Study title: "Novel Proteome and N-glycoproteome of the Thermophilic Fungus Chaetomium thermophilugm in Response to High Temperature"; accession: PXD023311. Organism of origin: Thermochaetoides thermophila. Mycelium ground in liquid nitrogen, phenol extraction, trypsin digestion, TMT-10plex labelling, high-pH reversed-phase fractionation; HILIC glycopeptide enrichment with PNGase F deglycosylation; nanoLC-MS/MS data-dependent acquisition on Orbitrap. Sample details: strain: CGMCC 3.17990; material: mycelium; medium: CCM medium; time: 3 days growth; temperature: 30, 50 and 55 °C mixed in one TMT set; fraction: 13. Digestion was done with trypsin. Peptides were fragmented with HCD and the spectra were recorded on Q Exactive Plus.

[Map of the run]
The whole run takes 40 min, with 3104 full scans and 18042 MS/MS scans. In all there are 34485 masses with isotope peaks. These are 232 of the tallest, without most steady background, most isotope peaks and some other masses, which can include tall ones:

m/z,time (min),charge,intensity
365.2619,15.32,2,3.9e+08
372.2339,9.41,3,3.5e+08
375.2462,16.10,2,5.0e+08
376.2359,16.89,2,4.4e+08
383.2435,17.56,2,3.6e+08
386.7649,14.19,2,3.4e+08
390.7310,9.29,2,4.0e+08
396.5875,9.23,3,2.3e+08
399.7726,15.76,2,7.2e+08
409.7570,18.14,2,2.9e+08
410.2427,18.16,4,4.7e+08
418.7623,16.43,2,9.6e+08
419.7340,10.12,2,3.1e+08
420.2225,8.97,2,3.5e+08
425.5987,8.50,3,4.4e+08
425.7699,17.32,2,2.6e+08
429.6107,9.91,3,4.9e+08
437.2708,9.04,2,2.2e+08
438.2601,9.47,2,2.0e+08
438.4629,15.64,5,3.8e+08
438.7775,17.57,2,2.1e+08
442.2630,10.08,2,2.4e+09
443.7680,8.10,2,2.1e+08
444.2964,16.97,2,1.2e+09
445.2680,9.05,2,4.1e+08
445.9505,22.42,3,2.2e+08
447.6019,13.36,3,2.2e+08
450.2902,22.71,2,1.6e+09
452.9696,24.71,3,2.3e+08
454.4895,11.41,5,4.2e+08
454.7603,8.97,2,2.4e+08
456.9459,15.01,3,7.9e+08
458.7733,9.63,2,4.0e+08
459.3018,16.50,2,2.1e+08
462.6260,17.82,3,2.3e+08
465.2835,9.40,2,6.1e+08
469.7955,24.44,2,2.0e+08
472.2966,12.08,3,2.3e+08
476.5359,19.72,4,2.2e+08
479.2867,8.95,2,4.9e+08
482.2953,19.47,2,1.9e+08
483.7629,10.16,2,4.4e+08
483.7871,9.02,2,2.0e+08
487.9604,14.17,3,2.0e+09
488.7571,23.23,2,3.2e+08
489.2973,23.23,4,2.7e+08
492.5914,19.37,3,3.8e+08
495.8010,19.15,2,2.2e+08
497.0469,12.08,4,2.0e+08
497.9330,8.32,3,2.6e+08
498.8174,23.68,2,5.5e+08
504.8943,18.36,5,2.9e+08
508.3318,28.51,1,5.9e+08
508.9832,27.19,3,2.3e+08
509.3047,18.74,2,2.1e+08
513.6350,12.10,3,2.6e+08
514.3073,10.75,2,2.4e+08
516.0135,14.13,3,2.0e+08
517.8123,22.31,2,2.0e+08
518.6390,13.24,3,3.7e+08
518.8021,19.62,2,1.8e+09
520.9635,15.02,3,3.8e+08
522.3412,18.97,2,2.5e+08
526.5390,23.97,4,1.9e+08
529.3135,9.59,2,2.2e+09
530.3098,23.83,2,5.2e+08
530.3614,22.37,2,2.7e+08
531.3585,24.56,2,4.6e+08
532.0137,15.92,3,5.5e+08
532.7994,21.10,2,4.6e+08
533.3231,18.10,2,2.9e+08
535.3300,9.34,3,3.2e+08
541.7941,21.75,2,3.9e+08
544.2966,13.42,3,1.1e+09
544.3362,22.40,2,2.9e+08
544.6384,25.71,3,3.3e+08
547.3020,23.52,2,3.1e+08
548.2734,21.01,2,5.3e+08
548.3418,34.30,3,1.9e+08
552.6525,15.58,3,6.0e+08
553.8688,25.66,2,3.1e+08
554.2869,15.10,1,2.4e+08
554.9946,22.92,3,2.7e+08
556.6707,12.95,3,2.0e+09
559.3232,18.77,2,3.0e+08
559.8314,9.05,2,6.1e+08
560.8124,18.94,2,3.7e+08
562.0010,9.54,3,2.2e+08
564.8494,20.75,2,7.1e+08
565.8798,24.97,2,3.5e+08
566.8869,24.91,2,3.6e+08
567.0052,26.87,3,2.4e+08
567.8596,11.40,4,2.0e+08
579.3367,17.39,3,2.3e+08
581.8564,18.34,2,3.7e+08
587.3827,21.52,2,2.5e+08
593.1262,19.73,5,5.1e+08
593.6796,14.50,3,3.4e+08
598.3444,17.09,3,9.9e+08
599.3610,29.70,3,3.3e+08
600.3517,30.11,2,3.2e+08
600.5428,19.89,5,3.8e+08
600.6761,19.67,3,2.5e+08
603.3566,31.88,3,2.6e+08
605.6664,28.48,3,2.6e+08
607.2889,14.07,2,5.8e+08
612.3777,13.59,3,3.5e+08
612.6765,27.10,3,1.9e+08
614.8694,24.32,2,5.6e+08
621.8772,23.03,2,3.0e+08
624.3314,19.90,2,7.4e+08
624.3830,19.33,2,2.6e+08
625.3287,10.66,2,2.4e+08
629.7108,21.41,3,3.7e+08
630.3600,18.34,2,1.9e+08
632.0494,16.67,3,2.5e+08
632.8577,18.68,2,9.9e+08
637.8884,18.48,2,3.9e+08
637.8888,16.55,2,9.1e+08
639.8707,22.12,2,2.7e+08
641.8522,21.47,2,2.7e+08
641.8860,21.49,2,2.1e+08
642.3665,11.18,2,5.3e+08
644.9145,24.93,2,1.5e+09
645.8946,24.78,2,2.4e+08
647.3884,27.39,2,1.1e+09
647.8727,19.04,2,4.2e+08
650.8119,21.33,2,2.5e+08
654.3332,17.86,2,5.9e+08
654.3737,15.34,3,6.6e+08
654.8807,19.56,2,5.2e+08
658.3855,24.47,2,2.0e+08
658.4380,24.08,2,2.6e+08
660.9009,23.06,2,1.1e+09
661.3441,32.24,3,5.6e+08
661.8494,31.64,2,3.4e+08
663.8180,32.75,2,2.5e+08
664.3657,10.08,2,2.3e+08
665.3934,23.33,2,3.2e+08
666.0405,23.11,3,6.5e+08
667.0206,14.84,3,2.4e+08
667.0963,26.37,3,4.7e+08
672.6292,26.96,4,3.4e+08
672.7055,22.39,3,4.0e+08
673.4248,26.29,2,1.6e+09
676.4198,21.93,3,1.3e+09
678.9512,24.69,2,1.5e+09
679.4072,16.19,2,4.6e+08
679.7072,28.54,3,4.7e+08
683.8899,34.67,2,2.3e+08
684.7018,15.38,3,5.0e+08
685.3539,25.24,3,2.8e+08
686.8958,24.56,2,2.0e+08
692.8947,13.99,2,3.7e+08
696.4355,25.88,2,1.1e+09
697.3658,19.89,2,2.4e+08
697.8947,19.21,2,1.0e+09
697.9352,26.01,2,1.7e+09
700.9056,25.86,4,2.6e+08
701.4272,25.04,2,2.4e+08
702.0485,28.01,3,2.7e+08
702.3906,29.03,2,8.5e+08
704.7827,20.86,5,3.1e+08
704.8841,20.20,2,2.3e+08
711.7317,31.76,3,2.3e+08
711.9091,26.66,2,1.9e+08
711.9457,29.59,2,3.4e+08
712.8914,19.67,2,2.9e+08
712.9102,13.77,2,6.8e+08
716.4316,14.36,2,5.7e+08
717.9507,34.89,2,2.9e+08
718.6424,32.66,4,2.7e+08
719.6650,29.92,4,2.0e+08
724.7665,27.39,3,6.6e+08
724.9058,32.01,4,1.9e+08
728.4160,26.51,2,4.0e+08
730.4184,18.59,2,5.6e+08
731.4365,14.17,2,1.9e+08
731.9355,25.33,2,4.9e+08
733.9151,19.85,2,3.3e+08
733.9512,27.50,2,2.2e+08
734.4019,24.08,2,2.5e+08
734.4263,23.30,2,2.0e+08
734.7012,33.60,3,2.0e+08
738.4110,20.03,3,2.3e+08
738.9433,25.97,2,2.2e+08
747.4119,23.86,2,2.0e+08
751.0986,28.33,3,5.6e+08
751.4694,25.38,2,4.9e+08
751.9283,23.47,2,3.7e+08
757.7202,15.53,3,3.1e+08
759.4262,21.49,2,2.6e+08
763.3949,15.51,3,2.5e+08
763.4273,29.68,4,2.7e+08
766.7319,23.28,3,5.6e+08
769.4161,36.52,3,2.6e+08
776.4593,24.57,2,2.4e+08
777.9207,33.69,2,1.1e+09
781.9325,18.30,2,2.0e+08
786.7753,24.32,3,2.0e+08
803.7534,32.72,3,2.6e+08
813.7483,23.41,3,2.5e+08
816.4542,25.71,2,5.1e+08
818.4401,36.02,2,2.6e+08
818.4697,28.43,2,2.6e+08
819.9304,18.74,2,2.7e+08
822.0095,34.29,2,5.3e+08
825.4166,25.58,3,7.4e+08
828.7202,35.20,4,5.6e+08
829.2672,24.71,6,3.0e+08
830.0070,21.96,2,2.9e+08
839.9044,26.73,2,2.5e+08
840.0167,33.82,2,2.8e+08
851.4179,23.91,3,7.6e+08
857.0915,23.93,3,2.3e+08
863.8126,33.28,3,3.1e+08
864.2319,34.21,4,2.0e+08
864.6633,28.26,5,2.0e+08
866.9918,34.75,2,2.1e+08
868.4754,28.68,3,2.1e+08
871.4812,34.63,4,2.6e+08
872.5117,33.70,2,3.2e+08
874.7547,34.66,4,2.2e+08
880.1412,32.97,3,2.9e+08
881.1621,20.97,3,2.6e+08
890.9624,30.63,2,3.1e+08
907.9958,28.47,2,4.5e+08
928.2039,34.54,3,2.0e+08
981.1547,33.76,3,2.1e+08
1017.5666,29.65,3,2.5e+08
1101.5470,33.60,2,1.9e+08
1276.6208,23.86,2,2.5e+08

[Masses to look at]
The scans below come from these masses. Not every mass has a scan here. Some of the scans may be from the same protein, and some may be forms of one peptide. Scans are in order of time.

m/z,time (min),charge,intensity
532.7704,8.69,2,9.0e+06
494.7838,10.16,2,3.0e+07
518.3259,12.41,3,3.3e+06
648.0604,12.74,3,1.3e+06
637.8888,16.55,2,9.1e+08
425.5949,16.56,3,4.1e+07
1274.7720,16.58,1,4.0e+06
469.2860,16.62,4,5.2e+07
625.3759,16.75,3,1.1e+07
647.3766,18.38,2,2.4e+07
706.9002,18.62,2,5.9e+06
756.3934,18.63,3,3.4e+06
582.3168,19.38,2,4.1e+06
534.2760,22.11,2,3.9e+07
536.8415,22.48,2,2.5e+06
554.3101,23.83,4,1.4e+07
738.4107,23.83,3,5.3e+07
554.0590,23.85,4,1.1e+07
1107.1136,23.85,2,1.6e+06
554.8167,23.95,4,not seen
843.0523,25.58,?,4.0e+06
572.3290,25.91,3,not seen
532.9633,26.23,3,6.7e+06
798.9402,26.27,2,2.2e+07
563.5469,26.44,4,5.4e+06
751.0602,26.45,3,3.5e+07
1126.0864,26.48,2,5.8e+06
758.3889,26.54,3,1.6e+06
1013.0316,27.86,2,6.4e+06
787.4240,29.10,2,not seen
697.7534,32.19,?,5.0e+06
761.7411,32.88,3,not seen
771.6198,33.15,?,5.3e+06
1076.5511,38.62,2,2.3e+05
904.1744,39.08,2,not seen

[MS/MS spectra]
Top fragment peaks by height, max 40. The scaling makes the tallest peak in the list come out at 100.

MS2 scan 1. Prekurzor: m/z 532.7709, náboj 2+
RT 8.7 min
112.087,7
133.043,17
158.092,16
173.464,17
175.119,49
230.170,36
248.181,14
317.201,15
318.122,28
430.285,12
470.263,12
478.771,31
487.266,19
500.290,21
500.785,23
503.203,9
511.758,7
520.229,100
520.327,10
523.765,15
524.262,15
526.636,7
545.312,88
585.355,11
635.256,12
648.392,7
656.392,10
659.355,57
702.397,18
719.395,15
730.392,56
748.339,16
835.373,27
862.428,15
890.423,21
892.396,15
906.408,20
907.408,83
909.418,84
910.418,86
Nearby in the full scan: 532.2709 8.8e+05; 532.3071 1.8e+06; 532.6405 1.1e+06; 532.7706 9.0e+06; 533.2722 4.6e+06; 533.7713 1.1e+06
Proposed sequence: [TMT6plex]-SLDNAC[Carbamidomethyl]R [0.99]
Explained peaks: 520.23 y4, 545.31 b3, 659.36 b4, 730.39 b5, 175.12 y1, 230.17 cleaved tag, 318.12 y2-NH3, 890.42 b6, 702.40 a5, 133.04 imm C(cam), 748.34 y6, 158.09 y1-NH3, 862.43 a6, 524.26 p-NH3²⁺, 523.77 p-H2O²⁺, 317.20 b1, 430.29 b2, 635.26 y5, 503.20 y4-NH3, 112.09 imm R-NH3

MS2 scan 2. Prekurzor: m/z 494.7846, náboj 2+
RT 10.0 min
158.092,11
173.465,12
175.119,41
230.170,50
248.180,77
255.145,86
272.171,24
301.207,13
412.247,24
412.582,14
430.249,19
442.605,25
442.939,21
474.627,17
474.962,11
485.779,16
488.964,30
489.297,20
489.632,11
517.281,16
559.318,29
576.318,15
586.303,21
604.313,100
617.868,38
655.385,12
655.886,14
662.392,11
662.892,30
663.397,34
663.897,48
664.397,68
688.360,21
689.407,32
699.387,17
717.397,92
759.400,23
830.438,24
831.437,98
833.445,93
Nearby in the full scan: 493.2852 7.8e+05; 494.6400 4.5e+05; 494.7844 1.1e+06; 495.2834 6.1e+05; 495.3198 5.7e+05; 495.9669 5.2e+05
Proposed sequence: [TMT6plex]-AESSLPR [0.99]
Explained peaks: 604.31 b4, 717.40 b5, 255.15 y2-NH3, 230.17 cleaved tag, 175.12 y1, 559.32 y5, 272.17 y2, 688.36 y6, 586.30 b4-H2O, 430.25 b2, 699.39 b5-H2O, 517.28 b3, 485.78 p-H2O²⁺, 576.32 a4, 301.21 b1, 158.09 y1-NH3

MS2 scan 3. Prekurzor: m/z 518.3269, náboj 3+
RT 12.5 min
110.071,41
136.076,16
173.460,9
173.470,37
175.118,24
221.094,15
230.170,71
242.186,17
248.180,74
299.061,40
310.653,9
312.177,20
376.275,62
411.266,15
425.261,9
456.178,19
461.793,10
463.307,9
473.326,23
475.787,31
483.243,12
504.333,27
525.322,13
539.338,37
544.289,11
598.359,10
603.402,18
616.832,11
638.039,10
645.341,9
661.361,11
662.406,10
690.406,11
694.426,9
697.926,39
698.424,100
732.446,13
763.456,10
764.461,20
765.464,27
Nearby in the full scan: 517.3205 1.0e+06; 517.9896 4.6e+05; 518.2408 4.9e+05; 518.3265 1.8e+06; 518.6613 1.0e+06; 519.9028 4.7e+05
Proposed sequence: [TMT6plex]-K[TMT6plex]YAQ[Deamidated]VQK[TMT6plex] [0.95]
Explained peaks: 230.17 cleaved tag, 376.28 y1, 475.79 b4²⁺, 504.33 y2, 603.40 y3, 136.08 imm Y, 411.27 b3²⁺, 525.32 b5²⁺, 732.45 y4

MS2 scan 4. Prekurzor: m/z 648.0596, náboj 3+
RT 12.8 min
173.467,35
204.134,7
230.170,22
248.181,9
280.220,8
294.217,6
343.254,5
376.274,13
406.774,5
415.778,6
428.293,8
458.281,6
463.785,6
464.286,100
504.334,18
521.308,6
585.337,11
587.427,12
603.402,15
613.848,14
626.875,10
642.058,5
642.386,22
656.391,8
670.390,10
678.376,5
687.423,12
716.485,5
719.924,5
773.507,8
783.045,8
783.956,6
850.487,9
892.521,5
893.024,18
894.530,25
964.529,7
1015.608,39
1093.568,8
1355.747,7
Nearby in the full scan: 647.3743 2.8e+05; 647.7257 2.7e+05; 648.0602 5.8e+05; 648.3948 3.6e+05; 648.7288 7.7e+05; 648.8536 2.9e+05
Proposed sequence: [TMT6plex]-K[TMT6plex]PQN[Deamidated]NQGLVQK[TMT6plex] [0.95]
Explained peaks: 464.29 b4²⁺, 1015.61 y7, 642.39 p-NH3³⁺, 230.17 cleaved tag, 504.33 y2, 603.40 y3, 613.85 b7²⁺, 376.27 y1, 587.43 b1, 585.34 b6²⁺, 670.39 b8²⁺, 773.51 y5, 1355.75 y10, 294.22 b1²⁺, 783.96 b10²⁺, 521.31 b5²⁺, 719.92 b9²⁺, 716.49 y4, 678.38 y10²⁺, 406.77 b3²⁺, 642.06 p-H2O³⁺

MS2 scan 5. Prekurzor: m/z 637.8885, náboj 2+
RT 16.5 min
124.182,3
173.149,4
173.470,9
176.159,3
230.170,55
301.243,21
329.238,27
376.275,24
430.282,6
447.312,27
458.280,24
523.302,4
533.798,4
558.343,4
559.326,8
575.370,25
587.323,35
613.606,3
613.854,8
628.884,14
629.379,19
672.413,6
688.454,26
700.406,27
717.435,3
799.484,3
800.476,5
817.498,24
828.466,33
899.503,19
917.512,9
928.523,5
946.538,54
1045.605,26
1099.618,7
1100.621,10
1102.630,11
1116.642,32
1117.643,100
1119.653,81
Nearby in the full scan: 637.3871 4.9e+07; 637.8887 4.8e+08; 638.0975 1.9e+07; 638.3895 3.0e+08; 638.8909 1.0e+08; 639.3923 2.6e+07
Proposed sequence: [TMT6plex]-VEELQAK[TMT6plex] [0.99]
Explained peaks: 230.17 cleaved tag, 946.54 y6, 587.32 b3, 828.47 b5, 700.41 b4, 447.31 y2, 329.24 b1, 688.45 y4, 575.37 y3, 817.50 y5, 458.28 b2, 376.28 y1, 301.24 a1, 899.50 b6, 629.38 p-NH3²⁺, 628.88 p-H2O²⁺, 559.33 a3, 430.28 a2, 672.41 a4, 928.52 y6-H2O, 800.48 y5-NH3, 558.34 y3-NH3, 799.48 y5-H2O

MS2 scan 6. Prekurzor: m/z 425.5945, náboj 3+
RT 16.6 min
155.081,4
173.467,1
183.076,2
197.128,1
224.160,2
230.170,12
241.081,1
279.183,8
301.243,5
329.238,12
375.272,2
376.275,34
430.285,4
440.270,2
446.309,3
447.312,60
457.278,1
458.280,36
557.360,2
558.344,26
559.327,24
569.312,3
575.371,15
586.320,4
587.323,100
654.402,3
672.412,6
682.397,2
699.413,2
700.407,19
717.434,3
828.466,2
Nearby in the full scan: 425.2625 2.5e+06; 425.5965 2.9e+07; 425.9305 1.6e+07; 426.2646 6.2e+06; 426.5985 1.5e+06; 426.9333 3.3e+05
Same neutral mass as scan 5, in a different charge state and at about the same time. Recurring here: scan 5's b1, b2, b3, b4, b5, y1, y2 and y3.
Proposed sequence: [TMT6plex]-VEELQAK[TMT6plex] [0.95]
Explained peaks: 587.32 b3, 447.31 y2, 458.28 b2, 376.28 y1, 558.34 y3-NH3, 559.33 a3, 700.41 b4, 575.37 y3, 329.24 b1, 230.17 cleaved tag, 672.41 a4, 301.24 a1, 430.29 a2, 569.31 b3-H2O, 440.27 b2-H2O, 224.16 y2²⁺, 828.47 b5, 557.36 y3-H2O, 682.40 b4-H2O

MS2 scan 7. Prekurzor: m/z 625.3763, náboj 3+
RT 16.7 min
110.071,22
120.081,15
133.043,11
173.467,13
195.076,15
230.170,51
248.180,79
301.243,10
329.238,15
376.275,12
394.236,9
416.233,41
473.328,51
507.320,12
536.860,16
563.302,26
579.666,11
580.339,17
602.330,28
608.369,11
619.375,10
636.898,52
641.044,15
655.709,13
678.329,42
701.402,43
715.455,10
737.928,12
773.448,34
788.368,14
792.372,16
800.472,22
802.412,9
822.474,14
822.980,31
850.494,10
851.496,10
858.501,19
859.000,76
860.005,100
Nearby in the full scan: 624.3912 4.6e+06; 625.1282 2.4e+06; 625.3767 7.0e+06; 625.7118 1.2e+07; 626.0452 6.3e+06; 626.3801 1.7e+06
Proposed sequence: [TMT6plex]-VASDAEK[TMT6plex]LEPK[TMT6plex] [0.99]
Explained peaks: 636.90 y7²⁺, 230.17 cleaved tag, 473.33 y2, 701.40 b9²⁺, 773.45 y10²⁺, 602.33 b4, 580.34 b7²⁺, 536.86 y5²⁺, 329.24 b1, 376.28 y1, 737.93 y9²⁺, 619.38 p-H2O³⁺, 301.24 a1, 715.46 y4, 802.41 b6

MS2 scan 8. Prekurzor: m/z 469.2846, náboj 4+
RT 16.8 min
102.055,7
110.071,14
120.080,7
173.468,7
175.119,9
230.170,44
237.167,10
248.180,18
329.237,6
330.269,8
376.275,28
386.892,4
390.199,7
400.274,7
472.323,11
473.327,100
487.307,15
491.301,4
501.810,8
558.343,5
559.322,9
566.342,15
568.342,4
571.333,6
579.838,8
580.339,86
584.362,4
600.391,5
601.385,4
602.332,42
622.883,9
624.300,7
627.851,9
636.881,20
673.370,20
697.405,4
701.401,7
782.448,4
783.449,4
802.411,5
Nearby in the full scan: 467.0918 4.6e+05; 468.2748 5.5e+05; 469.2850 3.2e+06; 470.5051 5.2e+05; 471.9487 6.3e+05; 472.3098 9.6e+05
The same neutral mass as scan 7, in a different charge state and at about the same time. Shared peaks include that scan's b1, b4, b6, b7²⁺, b9²⁺, y1 and y2.
Proposed sequence: [TMT6plex]-VASDAEK[TMT6plex]LEPK[TMT6plex] [0.99]
Explained peaks: 473.33 y2, 580.34 b7²⁺, 230.17 cleaved tag, 602.33 b4, 376.28 y1, 673.37 b5, 636.88 b8²⁺, 487.31 b3, 237.17 y2²⁺, 701.40 b9²⁺, 102.06 imm E, 400.27 b2, 571.33 b7-H2O²⁺, 329.24 b1, 600.39 int EK[TMT6plex]L, 558.34 int AEK[TMT6plex], 802.41 b6, 584.36 y3-H2O, 601.39 y6²⁺

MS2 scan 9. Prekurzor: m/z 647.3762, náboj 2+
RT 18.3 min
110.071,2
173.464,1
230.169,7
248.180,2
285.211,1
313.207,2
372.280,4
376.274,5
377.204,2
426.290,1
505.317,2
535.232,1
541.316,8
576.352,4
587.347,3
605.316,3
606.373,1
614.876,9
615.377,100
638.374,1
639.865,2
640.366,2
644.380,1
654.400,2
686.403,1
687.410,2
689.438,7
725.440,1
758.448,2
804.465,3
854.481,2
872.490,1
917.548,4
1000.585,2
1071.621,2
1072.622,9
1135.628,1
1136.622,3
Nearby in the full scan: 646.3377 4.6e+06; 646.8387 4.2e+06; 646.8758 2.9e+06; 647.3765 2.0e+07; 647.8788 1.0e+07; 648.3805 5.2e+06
Proposed sequence: [TMT6plex]-M[Oxidation]IDIAEK[TMT6plex] [0.90]
Explained peaks: 615.38 p-CH4SO²⁺, 541.32 b3-CH4SO, 230.17 cleaved tag, 689.44 y4, 376.27 y1, 917.55 y6, 576.35 y3, 804.47 y5, 605.32 b3, 377.20 b1, 505.32 y2, 654.40 b4-CH4SO, 854.48 b6-CH4SO, 725.44 b5-CH4SO, 638.37 p-H2O²⁺, 426.29 b2-CH4SO

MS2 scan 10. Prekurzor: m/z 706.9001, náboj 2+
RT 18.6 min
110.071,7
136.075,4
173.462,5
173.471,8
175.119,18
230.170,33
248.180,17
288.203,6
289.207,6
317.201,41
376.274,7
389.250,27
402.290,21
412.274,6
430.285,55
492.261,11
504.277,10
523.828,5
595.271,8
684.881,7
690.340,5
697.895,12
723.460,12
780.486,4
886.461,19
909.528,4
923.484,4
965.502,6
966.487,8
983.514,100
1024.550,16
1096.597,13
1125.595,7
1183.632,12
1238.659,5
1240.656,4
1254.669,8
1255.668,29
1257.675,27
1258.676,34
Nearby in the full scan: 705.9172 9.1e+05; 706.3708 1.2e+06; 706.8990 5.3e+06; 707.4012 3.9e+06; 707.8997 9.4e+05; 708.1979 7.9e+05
Proposed sequence: [TMT6plex]-SLPPVGEDTIR [0.99]
Explained peaks: 983.51 y9, 430.29 b2, 317.20 b1, 230.17 cleaved tag, 389.25 y3, 402.29 a2, 886.46 y8, 175.12 y1, 1024.55 b8, 1096.60 y10, 697.90 p-H2O²⁺, 723.46 b5, 492.26 y9²⁺, 504.28 y4, 966.49 y9-NH3, 595.27 int PPVGED, 1125.60 b9, 289.21 a1, 412.27 b2-H2O, 965.50 y9-H2O, 288.20 y2, 690.34 y6, 909.53 b7, 780.49 b6

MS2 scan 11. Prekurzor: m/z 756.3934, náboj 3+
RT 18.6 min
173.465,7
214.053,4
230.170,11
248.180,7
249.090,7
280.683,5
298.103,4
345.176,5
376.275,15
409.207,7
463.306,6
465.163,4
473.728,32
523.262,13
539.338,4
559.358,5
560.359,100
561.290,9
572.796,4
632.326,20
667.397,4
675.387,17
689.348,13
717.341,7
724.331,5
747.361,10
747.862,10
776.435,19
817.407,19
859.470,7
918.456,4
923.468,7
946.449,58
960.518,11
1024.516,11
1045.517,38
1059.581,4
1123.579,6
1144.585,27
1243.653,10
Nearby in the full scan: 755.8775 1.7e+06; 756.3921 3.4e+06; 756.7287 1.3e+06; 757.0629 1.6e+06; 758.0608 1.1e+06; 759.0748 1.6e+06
Proposed sequence: [TMT6plex]-AMEAGQEVVVTM[Oxidation]TDPSK[TMT6plex] [0.99]
Explained peaks: 560.36 y3, 946.45 b7, 1045.52 b8, 1144.59 b9, 632.33 b4, 776.44 y5, 817.41 b6, 675.39 y4, 376.28 y1, 689.35 b5, 1024.52 y7, 230.17 cleaved tag, 960.52 y7-CH4SO, 1243.65 b10, 561.29 b3, 859.47 y6-CH4SO, 923.47 y6, 249.09 int TM[Oxidation], 463.31 y2, 1123.58 y8, 280.68 y3²⁺, 1059.58 y8-CH4SO, 465.16 int TM[Oxidation]TD, 918.46 a7

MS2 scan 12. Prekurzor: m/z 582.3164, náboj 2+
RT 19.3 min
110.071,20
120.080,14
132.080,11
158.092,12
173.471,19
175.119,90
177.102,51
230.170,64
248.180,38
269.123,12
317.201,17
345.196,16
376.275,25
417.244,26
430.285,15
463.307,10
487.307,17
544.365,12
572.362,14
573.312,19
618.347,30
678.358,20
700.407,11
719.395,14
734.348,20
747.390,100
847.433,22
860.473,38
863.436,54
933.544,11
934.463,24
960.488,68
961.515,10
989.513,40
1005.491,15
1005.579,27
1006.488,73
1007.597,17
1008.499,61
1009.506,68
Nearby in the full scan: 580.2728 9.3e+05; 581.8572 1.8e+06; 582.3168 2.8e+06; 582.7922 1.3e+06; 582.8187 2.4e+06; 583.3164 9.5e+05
Proposed sequence: [TMT6plex]-SLGMELER [0.99]
Explained peaks: 747.39 b5, 175.12 y1, 230.17 cleaved tag, 989.51 b7, 860.47 b6, 618.35 b4, 417.24 y3, 847.43 y7, 734.35 y6, 573.31 p-H2O²⁺, 487.31 b3, 317.20 b1, 430.29 b2, 719.40 a5, 158.09 y1-NH3, 961.52 a7

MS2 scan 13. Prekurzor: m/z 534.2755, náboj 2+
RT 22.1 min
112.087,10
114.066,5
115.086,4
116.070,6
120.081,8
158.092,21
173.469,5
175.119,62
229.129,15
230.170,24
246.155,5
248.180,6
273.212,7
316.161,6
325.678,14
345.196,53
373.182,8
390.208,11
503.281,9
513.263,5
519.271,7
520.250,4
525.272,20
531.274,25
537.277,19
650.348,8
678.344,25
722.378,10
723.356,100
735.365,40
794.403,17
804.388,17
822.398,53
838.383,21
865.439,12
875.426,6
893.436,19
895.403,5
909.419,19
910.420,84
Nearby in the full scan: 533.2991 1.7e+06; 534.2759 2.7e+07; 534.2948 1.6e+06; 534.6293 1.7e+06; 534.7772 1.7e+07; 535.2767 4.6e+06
Proposed sequence: [TMT6plex]-DWFGSAR [0.99]
Explained peaks: 723.36 y6, 175.12 y1, 822.40 b5, 345.20 b1, 735.37 b4, 678.34 b3, 531.27 b2, 230.17 cleaved tag, 158.09 y1-NH3, 525.27 p-H2O²⁺, 893.44 b6, 537.28 y5, 804.39 b5-H2O, 794.40 a5, 229.13 y2-NH3, 865.44 a6, 390.21 y4, 112.09 imm R-NH3, 503.28 a2, 373.18 y4-NH3, 650.35 a3, 120.08 imm F, 519.27 y5-H2O, 875.43 b6-H2O, 316.16 y3-NH3, 513.26 b2-H2O, 246.16 y2, 520.25 y5-NH3

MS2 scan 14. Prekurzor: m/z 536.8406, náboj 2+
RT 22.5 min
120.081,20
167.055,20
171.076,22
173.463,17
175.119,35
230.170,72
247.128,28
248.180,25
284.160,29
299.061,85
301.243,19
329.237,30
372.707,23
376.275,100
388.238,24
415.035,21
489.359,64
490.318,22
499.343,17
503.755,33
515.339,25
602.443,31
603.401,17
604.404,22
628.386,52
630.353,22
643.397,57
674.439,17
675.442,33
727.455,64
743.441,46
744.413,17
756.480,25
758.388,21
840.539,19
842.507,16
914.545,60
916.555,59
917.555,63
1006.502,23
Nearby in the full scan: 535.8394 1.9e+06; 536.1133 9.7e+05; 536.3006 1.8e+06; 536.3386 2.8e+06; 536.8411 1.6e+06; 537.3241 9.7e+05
Proposed sequence: [TMT6plex]-VLGEVIGR at M+1 [0.99]
Explained peaks: 230.17 cleaved tag, 727.46 b5, 628.39 b4, 743.44 y7, 175.12 y1, 329.24 b1, 630.35 y6, 840.54 b6, 301.24 a1, 499.34 b3

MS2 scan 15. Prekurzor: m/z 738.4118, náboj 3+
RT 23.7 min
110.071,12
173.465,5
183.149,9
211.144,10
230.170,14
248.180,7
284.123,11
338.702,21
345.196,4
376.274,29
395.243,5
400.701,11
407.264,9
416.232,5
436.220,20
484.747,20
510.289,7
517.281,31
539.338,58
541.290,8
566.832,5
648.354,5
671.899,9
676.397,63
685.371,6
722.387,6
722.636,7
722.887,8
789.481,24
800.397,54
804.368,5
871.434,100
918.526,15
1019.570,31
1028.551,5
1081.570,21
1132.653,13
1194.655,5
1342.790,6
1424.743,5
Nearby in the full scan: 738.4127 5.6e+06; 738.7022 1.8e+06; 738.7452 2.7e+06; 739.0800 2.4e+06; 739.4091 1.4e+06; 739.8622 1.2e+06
Proposed sequence: [TMT6plex]-DATPADAPIITEIHYK[TMT6plex] [0.99]
Explained peaks: 871.43 b7, 676.40 y3, 539.34 y2, 800.40 b6, 517.28 b3, 1019.57 y6, 376.27 y1, 789.48 y4, 338.70 y3²⁺, 1081.57 b9, 918.53 y5, 230.17 cleaved tag, 1132.65 y7, 110.07 imm H, 284.12 int PAD, 211.14 int PI, 671.90 y9²⁺, 183.15 int PI-CO, 510.29 y6²⁺, 685.37 b5, 1342.79 y9, 1194.66 b10, 1424.74 b12, 395.24 y4²⁺, 416.23 b2, 566.83 y7²⁺, 345.20 b1

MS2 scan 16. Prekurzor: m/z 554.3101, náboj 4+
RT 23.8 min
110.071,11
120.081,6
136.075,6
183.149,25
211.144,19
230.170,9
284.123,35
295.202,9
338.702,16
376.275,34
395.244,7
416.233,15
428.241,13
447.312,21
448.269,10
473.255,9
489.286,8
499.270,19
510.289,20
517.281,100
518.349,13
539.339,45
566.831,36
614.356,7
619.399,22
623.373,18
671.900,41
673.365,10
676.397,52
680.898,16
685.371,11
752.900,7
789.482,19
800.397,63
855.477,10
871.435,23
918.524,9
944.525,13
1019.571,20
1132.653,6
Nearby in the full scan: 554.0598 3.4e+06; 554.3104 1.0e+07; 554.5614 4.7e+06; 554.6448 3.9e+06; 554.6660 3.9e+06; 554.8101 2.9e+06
Proposed sequence: [TMT6plex]-DATPADAPIITEIHYK[TMT6plex] at M+1 [0.99]
Explained peaks: 517.28 b3, 800.40 b6, 676.40 y3, 539.34 y2, 671.90 y9²⁺, 566.83 y7²⁺, 284.12 int PAD, 376.28 y1, 183.15 int PI-CO, 871.44 b7, 510.29 y6²⁺, 1019.57 y6, 211.14 int PI, 789.48 y4, 499.27 b3-H2O, 623.37 y8²⁺, 338.70 y3²⁺, 416.23 b2, 110.07 imm H, 685.37 b5, 448.27 y9³⁺, 230.17 cleaved tag, 918.52 y5, 489.29 a3, 395.24 y4²⁺, 1132.65 y7, 136.08 imm Y

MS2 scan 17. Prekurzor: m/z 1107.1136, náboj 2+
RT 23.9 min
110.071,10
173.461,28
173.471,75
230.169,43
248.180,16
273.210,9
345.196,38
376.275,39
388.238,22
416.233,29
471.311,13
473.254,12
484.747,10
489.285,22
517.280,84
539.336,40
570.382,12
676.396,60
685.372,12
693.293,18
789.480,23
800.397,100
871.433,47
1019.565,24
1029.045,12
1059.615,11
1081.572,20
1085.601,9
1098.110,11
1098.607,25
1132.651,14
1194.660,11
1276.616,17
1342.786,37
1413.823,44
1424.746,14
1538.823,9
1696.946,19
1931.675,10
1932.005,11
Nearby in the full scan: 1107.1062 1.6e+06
The same neutral mass as scan 15, at another charge and at about the same time. Shared peaks include that scan's b12, y1, y2, y3, y4, y6, y7 and y9.
Proposed sequence: [TMT6plex]-DATPADAPIITEIHYK[TMT6plex] [0.99]
Explained peaks: 800.40 b6, 517.28 b3, 676.40 y3, 871.43 b7, 1413.82 y10, 230.17 cleaved tag, 539.34 y2, 376.28 y1, 345.20 b1, 1342.79 y9, 416.23 b2, 1098.61 p-NH3²⁺, 1019.57 y6, 789.48 y4, 388.24 a2, 489.29 a3, 1081.57 b9, 1696.95 y13, 1132.65 y7, 1424.75 b12, 685.37 b5, 1098.11 p-H2O²⁺, 1194.66 b10, 110.07 imm H

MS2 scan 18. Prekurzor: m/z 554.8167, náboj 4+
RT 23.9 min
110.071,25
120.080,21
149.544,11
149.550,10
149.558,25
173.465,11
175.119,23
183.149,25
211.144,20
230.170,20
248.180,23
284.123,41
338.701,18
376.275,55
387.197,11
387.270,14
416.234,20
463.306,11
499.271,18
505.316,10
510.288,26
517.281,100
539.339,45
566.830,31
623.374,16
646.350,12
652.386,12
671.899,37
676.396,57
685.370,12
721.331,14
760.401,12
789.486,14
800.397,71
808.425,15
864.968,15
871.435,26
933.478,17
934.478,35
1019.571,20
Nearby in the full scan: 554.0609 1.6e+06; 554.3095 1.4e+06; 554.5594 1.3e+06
Proposed sequence: [TMT6plex]-DATPADAPIITEIHYK[TMT6plex] at M+3 [0.90]
Explained peaks: 517.28 b3, 800.40 b6, 676.40 y3, 376.28 y1, 539.34 y2, 284.12 int PAD, 671.90 y9²⁺, 566.83 y7²⁺, 510.29 y6²⁺, 871.44 b7, 110.07 imm H, 183.15 int PI-CO, 1019.57 y6, 416.23 b2, 230.17 cleaved tag, 211.14 int PI, 499.27 b3-H2O, 338.70 y3²⁺, 623.37 y8²⁺, 789.49 y4, 685.37 b5

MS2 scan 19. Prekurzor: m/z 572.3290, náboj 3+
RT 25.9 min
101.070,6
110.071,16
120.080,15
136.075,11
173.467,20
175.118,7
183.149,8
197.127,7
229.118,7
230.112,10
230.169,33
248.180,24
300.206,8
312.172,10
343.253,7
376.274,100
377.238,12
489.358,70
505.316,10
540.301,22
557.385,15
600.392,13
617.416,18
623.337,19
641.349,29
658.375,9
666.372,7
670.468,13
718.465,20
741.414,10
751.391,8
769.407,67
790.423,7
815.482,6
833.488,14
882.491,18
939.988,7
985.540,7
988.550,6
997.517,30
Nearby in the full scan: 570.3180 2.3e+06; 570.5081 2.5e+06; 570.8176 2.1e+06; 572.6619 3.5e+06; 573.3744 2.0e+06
Proposed sequence: [TMT6plex]-FYTQLDTQIK[TMT6plex] [0.99]
Explained peaks: 376.27 y1, 489.36 y2, 769.41 b4, 230.17 cleaved tag, 997.52 b6, 641.35 b3, 540.30 b2, 718.47 y4, 623.34 b3-H2O, 617.42 y3, 882.49 b5, 120.08 imm F, 833.49 y5, 600.39 y3-NH3, 377.24 b1, 136.08 imm Y, 741.41 a4, 230.11 int TQ, 751.39 b4-H2O, 229.12 int LD, 101.07 imm Q, 815.48 y5-H2O

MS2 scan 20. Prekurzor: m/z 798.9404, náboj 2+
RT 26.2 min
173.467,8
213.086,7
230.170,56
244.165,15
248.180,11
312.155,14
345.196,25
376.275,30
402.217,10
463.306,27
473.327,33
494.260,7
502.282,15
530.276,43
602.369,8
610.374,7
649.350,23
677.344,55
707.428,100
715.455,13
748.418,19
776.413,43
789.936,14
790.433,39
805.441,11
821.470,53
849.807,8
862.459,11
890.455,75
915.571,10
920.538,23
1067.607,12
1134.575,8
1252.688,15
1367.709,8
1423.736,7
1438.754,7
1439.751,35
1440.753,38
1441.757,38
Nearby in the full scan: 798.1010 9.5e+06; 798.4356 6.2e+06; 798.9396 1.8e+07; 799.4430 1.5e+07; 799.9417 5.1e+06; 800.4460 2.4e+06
Proposed sequence: [TMT6plex]-DGQFVNPFSK[TMT6plex] [0.99]
Explained peaks: 707.43 y4, 890.46 b6, 230.17 cleaved tag, 677.34 b4, 821.47 y5, 776.41 b5, 530.28 b3, 790.43 p-NH3²⁺, 376.28 y1, 463.31 y2, 345.20 b1, 649.35 a4, 920.54 y6, 748.42 a5, 502.28 a3, 1252.69 y9, 789.94 p-H2O²⁺, 1067.61 y7, 862.46 a6, 402.22 b2, 1134.58 b8, 610.37 y3

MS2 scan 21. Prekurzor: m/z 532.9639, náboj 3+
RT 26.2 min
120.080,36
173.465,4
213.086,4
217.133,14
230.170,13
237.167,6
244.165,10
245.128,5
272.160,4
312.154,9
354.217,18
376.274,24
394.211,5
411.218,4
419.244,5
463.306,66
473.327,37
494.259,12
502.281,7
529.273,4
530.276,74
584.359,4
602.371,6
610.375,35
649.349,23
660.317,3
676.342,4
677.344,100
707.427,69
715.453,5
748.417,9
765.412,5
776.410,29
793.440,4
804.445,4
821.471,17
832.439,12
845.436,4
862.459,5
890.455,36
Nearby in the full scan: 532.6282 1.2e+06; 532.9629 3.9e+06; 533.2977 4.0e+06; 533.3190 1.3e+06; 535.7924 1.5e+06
Same neutral mass as scan 20, in a different charge state and at about the same time. The peaks in common include that scan's b4, b5, b6, y1, y2, y3, y4 and y5.
Proposed sequence: [TMT6plex]-DGQFVNPFSK[TMT6plex] [0.99]
Explained peaks: 677.34 b4, 530.28 b3, 707.43 y4, 463.31 y2, 890.46 b6, 120.08 imm F, 610.38 y3, 776.41 b5, 376.27 y1, 649.35 a4, 354.22 y4²⁺, 821.47 y5, 217.13 int PF-CO, 230.17 cleaved tag, 748.42 a5, 502.28 a3, 245.13 int PF, 862.46 a6, 804.45 y5-NH3, 660.32 b4-NH3

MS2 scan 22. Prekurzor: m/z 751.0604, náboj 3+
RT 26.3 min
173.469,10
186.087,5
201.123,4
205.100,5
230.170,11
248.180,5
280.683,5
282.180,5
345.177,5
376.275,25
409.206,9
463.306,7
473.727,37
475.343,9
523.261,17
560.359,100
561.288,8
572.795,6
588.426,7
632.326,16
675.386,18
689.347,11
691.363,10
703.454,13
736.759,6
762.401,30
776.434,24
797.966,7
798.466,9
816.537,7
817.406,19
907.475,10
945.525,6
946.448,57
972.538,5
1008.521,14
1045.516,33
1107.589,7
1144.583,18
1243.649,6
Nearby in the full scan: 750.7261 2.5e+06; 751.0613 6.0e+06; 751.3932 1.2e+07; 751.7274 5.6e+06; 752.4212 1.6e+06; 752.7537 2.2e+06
Against scan 11, the neutral mass is about 16.00 Da lighter. Recurring here: scan 11's b9, b10, y1, y2, y3, y3²⁺, y4 and y5. Shifted by that mass: scan 11's y6 to 907.48, y7 to 1008.52, y8 to 1107.59.
Proposed sequence: [TMT6plex]-AMEAGQEVVVTMTDPSK[TMT6plex] [0.99]
Explained peaks: 560.36 y3, 946.45 b7, 1045.52 b8, 376.28 y1, 776.43 y5, 817.41 b6, 1144.58 b9, 675.39 y4, 632.33 b4, 1008.52 y7, 230.17 cleaved tag, 689.35 b5, 907.48 y6, 561.29 b3, 1107.59 y8, 463.31 y2, 1243.65 b10, 280.68 y3²⁺, 186.09 int GQ, 201.12 int VT

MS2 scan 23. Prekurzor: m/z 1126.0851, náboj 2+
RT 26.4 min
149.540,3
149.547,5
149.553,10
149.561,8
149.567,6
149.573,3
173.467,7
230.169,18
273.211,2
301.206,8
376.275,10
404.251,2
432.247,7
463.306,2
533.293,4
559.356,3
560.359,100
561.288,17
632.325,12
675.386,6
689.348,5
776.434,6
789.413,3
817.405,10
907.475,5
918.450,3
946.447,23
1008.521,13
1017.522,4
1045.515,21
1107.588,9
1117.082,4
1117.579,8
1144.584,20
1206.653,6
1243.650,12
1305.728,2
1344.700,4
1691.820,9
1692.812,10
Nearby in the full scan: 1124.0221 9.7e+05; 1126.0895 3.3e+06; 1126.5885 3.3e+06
Same neutral mass as scan 22, at another charge and at about the same time. Shared peaks include that scan's y1, y2, y3, y4, y5, y6, y7 and y8.
Proposed sequence: [TMT6plex]-AMEAGQEVVVTMTDPSK[TMT6plex] [0.99]
Explained peaks: 560.36 y3, 946.45 b7, 1045.52 b8, 1144.58 b9, 230.17 cleaved tag, 561.29 b3, 1008.52 y7, 632.33 b4, 1243.65 b10, 376.28 y1, 817.41 b6, 1692.81 b14 isotope, 1107.59 y8, 1691.82 b14, 301.21 b1, 1117.58 p-NH3²⁺, 432.25 b2, 675.39 y4, 776.43 y5, 1206.65 y9, 689.35 b5, 907.48 y6, 1117.08 p-H2O²⁺, 1344.70 b11, 1017.52 a8, 533.29 a3, 789.41 a6, 918.45 a7, 463.31 y2, 1305.73 y10, 404.25 a2, 273.21 a1

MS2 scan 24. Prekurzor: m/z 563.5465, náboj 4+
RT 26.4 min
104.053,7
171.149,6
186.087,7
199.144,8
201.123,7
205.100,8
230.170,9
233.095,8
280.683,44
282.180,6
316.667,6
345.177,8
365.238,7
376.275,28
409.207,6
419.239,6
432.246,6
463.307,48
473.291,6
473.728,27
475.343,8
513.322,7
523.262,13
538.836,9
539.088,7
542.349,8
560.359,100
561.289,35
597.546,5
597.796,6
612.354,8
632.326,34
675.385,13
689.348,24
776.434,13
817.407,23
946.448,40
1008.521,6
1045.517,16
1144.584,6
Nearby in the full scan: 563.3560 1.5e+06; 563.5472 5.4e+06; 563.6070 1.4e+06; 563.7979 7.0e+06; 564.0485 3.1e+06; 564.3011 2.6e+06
The same neutral mass as scan 23, at another charge and at about the same time. The peaks in common include that scan's b8, b9, y1, y2, y3, y4, y5 and y7.
Proposed sequence: [TMT6plex]-AMEAGQEVVVTMTDPSK[TMT6plex] [0.99]
Explained peaks: 560.36 y3, 463.31 y2, 280.68 y3²⁺, 946.45 b7, 561.29 b3, 632.33 b4, 376.28 y1, 689.35 b5, 817.41 b6, 1045.52 b8, 776.43 y5, 675.39 y4, 230.17 cleaved tag, 542.35 y3-H2O, 233.10 int TM, 205.10 int TM-CO, 199.14 int VV, 201.12 int VT, 186.09 int GQ, 104.05 imm M, 1144.58 b9, 432.25 b2, 171.15 int VV-CO, 1008.52 y7

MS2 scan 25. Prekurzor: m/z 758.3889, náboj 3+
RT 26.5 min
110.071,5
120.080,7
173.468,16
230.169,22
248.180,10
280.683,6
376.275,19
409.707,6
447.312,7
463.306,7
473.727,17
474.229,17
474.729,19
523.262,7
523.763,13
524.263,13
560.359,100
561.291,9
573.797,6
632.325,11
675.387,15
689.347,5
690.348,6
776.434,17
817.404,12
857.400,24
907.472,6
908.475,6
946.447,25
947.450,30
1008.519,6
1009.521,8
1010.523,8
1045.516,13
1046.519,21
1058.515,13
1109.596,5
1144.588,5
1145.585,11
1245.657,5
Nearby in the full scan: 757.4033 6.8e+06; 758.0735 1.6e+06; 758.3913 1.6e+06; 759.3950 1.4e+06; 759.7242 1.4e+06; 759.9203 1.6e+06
Proposed sequence: no confident match

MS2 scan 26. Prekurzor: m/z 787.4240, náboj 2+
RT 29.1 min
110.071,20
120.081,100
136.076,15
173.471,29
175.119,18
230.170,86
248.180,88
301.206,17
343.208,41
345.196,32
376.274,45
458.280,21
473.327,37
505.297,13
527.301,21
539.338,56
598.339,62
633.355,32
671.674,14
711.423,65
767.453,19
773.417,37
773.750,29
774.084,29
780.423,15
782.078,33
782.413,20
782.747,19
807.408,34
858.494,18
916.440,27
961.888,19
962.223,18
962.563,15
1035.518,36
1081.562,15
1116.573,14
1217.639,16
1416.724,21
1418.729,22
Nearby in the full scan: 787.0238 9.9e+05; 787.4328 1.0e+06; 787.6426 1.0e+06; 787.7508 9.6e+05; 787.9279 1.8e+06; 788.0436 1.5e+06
Proposed sequence: [TMT6plex]-DIFSDIDYK[TMT6plex] [0.99]
Explained peaks: 120.08 imm F, 230.17 cleaved tag, 539.34 y2, 376.27 y1, 1035.52 b7, 807.41 b5, 345.20 b1, 458.28 b2, 767.45 y4, 136.08 imm Y, 1116.57 y7

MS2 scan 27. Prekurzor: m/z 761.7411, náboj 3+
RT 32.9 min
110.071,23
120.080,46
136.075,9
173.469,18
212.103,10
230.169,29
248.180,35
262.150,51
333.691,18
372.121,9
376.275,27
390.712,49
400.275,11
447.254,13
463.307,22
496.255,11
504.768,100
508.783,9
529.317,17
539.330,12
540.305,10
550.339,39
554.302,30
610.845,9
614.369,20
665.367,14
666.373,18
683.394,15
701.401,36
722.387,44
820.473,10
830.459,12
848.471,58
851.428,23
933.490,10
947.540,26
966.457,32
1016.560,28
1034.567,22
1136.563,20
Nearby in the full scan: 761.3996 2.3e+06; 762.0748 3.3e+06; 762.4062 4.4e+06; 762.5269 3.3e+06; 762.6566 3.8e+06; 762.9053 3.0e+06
Proposed sequence: [TMT6plex]-AVVDSFVSLGLDEGDSSK[TMT6plex] [0.99]
Explained peaks: 848.47 b6, 120.08 imm F, 722.39 y5, 550.34 y3, 701.40 b5, 966.46 y7, 230.17 cleaved tag, 1016.56 b8-H2O, 376.28 y1, 947.54 b7, 851.43 y6, 463.31 y2, 1034.57 b8, 614.37 b4, 1136.56 y9, 683.39 b5-H2O, 665.37 y4, 830.46 b6-H2O, 400.28 b2, 820.47 a6

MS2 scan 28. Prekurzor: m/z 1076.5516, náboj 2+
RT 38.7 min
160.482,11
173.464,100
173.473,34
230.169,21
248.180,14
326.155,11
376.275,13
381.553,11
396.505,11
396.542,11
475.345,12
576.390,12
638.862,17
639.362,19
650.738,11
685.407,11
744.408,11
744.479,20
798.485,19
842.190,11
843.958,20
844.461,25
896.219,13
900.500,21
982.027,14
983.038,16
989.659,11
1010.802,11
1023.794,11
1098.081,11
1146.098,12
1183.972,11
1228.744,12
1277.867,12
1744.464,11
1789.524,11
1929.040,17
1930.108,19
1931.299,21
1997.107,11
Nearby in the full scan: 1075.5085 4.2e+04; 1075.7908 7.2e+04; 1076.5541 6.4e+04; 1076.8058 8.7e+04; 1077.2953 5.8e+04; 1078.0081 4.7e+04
Proposed sequence: none found

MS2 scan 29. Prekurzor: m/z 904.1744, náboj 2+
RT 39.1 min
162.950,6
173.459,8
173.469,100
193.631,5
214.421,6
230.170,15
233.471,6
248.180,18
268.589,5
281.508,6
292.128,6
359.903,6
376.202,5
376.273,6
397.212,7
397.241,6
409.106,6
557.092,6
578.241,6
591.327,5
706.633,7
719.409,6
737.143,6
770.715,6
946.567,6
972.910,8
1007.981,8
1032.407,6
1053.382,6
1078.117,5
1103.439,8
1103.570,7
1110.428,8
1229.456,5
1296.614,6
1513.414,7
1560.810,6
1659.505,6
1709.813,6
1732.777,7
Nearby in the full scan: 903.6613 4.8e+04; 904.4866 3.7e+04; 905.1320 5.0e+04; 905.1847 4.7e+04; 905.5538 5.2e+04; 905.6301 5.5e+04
Proposed sequence: no confident match

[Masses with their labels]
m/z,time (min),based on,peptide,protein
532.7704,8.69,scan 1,[TMT6plex]-SLDNAC[Carbamidomethyl]R,Cullin-1 (G0S3W8)
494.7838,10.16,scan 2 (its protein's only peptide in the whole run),[TMT6plex]-AESSLPR,Uncharacterized protein (G0S549) (rests on one peptide)
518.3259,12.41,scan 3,[TMT6plex]-K[TMT6plex]YAQ[Deamidated]VQK[TMT6plex],Putative tropomyosin protein (G0S7E8)
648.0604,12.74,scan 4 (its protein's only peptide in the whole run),[TMT6plex]-K[TMT6plex]PQN[Deamidated]NQGLVQK[TMT6plex],AP complex subunit beta (G0S302) (rests on one peptide)
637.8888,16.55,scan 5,[TMT6plex]-VEELQAK[TMT6plex],Putative tropomyosin protein (G0S7E8)
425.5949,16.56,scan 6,[TMT6plex]-VEELQAK[TMT6plex],Putative tropomyosin protein (G0S7E8)
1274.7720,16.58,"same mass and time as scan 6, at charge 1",[TMT6plex]-VEELQAK[TMT6plex],Putative tropomyosin protein (G0S7E8)
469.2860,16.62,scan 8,[TMT6plex]-VASDAEK[TMT6plex]LEPK[TMT6plex],Cullin-1 (G0S3W8)
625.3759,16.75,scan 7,[TMT6plex]-VASDAEK[TMT6plex]LEPK[TMT6plex],Cullin-1 (G0S3W8)
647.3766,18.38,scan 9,[TMT6plex]-M[Oxidation]IDIAEK[TMT6plex],FAD-dependent oxidoreductase 2 FAD-binding domain-containing protein (G0S3E1)
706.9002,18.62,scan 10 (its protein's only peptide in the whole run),[TMT6plex]-SLPPVGEDTIR,DNA mismatch repair protein msh2-like protein (G0S2B1) (rests on one peptide)
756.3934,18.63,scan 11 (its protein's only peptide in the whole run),[TMT6plex]-AMEAGQEVVVTM[Oxidation]TDPSK[TMT6plex],Serine-type endopeptidase-like protein (G0S8P3) (rests on one peptide)
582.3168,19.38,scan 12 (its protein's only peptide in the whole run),[TMT6plex]-SLGMELER,Kinetochore protein Spc24 (G0S8I5) (rests on one peptide)
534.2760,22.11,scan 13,[TMT6plex]-DWFGSAR,FAD-dependent oxidoreductase 2 FAD-binding domain-containing protein (G0S3E1)
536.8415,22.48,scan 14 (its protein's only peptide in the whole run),[TMT6plex]-VLGEVIGR at M+1,Putative bud site selection protein (G0S5F3) (rests on one peptide)
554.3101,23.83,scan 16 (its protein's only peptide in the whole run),[TMT6plex]-DATPADAPIITEIHYK[TMT6plex] at M+1,N-acetyltransferase-like protein (G0SC02) (rests on one peptide)
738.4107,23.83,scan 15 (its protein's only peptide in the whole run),[TMT6plex]-DATPADAPIITEIHYK[TMT6plex],N-acetyltransferase-like protein (G0SC02) (rests on one peptide)
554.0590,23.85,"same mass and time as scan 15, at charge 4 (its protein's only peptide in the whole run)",[TMT6plex]-DATPADAPIITEIHYK[TMT6plex],N-acetyltransferase-like protein (G0SC02) (rests on one peptide)
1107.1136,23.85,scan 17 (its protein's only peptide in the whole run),[TMT6plex]-DATPADAPIITEIHYK[TMT6plex],N-acetyltransferase-like protein (G0SC02) (rests on one peptide)
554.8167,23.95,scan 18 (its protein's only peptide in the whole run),[TMT6plex]-DATPADAPIITEIHYK[TMT6plex] at M+3,N-acetyltransferase-like protein (G0SC02) (rests on one peptide)
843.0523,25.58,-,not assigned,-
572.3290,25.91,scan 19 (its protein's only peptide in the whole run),[TMT6plex]-FYTQLDTQIK[TMT6plex],AP complex subunit sigma (G0S1Z7) (rests on one peptide)
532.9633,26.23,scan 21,[TMT6plex]-DGQFVNPFSK[TMT6plex],FAD-dependent oxidoreductase 2 FAD-binding domain-containing protein (G0S3E1)
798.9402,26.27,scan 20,[TMT6plex]-DGQFVNPFSK[TMT6plex],FAD-dependent oxidoreductase 2 FAD-binding domain-containing protein (G0S3E1)
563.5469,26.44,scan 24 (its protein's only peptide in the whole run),[TMT6plex]-AMEAGQEVVVTMTDPSK[TMT6plex],Serine-type endopeptidase-like protein (G0S8P3) (rests on one peptide)
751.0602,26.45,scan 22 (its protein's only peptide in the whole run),[TMT6plex]-AMEAGQEVVVTMTDPSK[TMT6plex],Serine-type endopeptidase-like protein (G0S8P3) (rests on one peptide)
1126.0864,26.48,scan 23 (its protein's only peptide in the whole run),[TMT6plex]-AMEAGQEVVVTMTDPSK[TMT6plex],Serine-type endopeptidase-like protein (G0S8P3) (rests on one peptide)
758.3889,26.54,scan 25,not assigned,-
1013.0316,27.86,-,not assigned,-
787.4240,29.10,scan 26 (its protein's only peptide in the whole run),[TMT6plex]-DIFSDIDYK[TMT6plex],Putative mitochondrial fusion protein (G0S5P5) (rests on one peptide)
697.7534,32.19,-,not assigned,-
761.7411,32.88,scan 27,[TMT6plex]-AVVDSFVSLGLDEGDSSK[TMT6plex],Cullin-1 (G0S3W8)
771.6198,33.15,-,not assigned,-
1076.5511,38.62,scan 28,not assigned,-
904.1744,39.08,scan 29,not assigned,-

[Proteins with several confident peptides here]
- Scans 1, 7, 8 and 27: 3 peptides of Cullin-1 (CTHT_0039150, G0S3W8, Chaetomium thermophilum). These scans cover residues 198-215, 348-358 and 388-394 of its 765 residues.
- Scans 3, 5 and 6: 2 peptides of Putative tropomyosin protein (CTHT_0027890, G0S7E8, Chaetomium thermophilum). These scans cover residues 22-28 and 143-149 of its 161 residues.
- Scans 9, 13, 20 and 21: 3 peptides of FAD-dependent oxidoreductase 2 FAD-binding domain-containing protein (CTHT_0020680, G0S3E1, Chaetomium thermophilum). These scans cover residues 80-86, 267-273 and 442-451 of its 570 residues.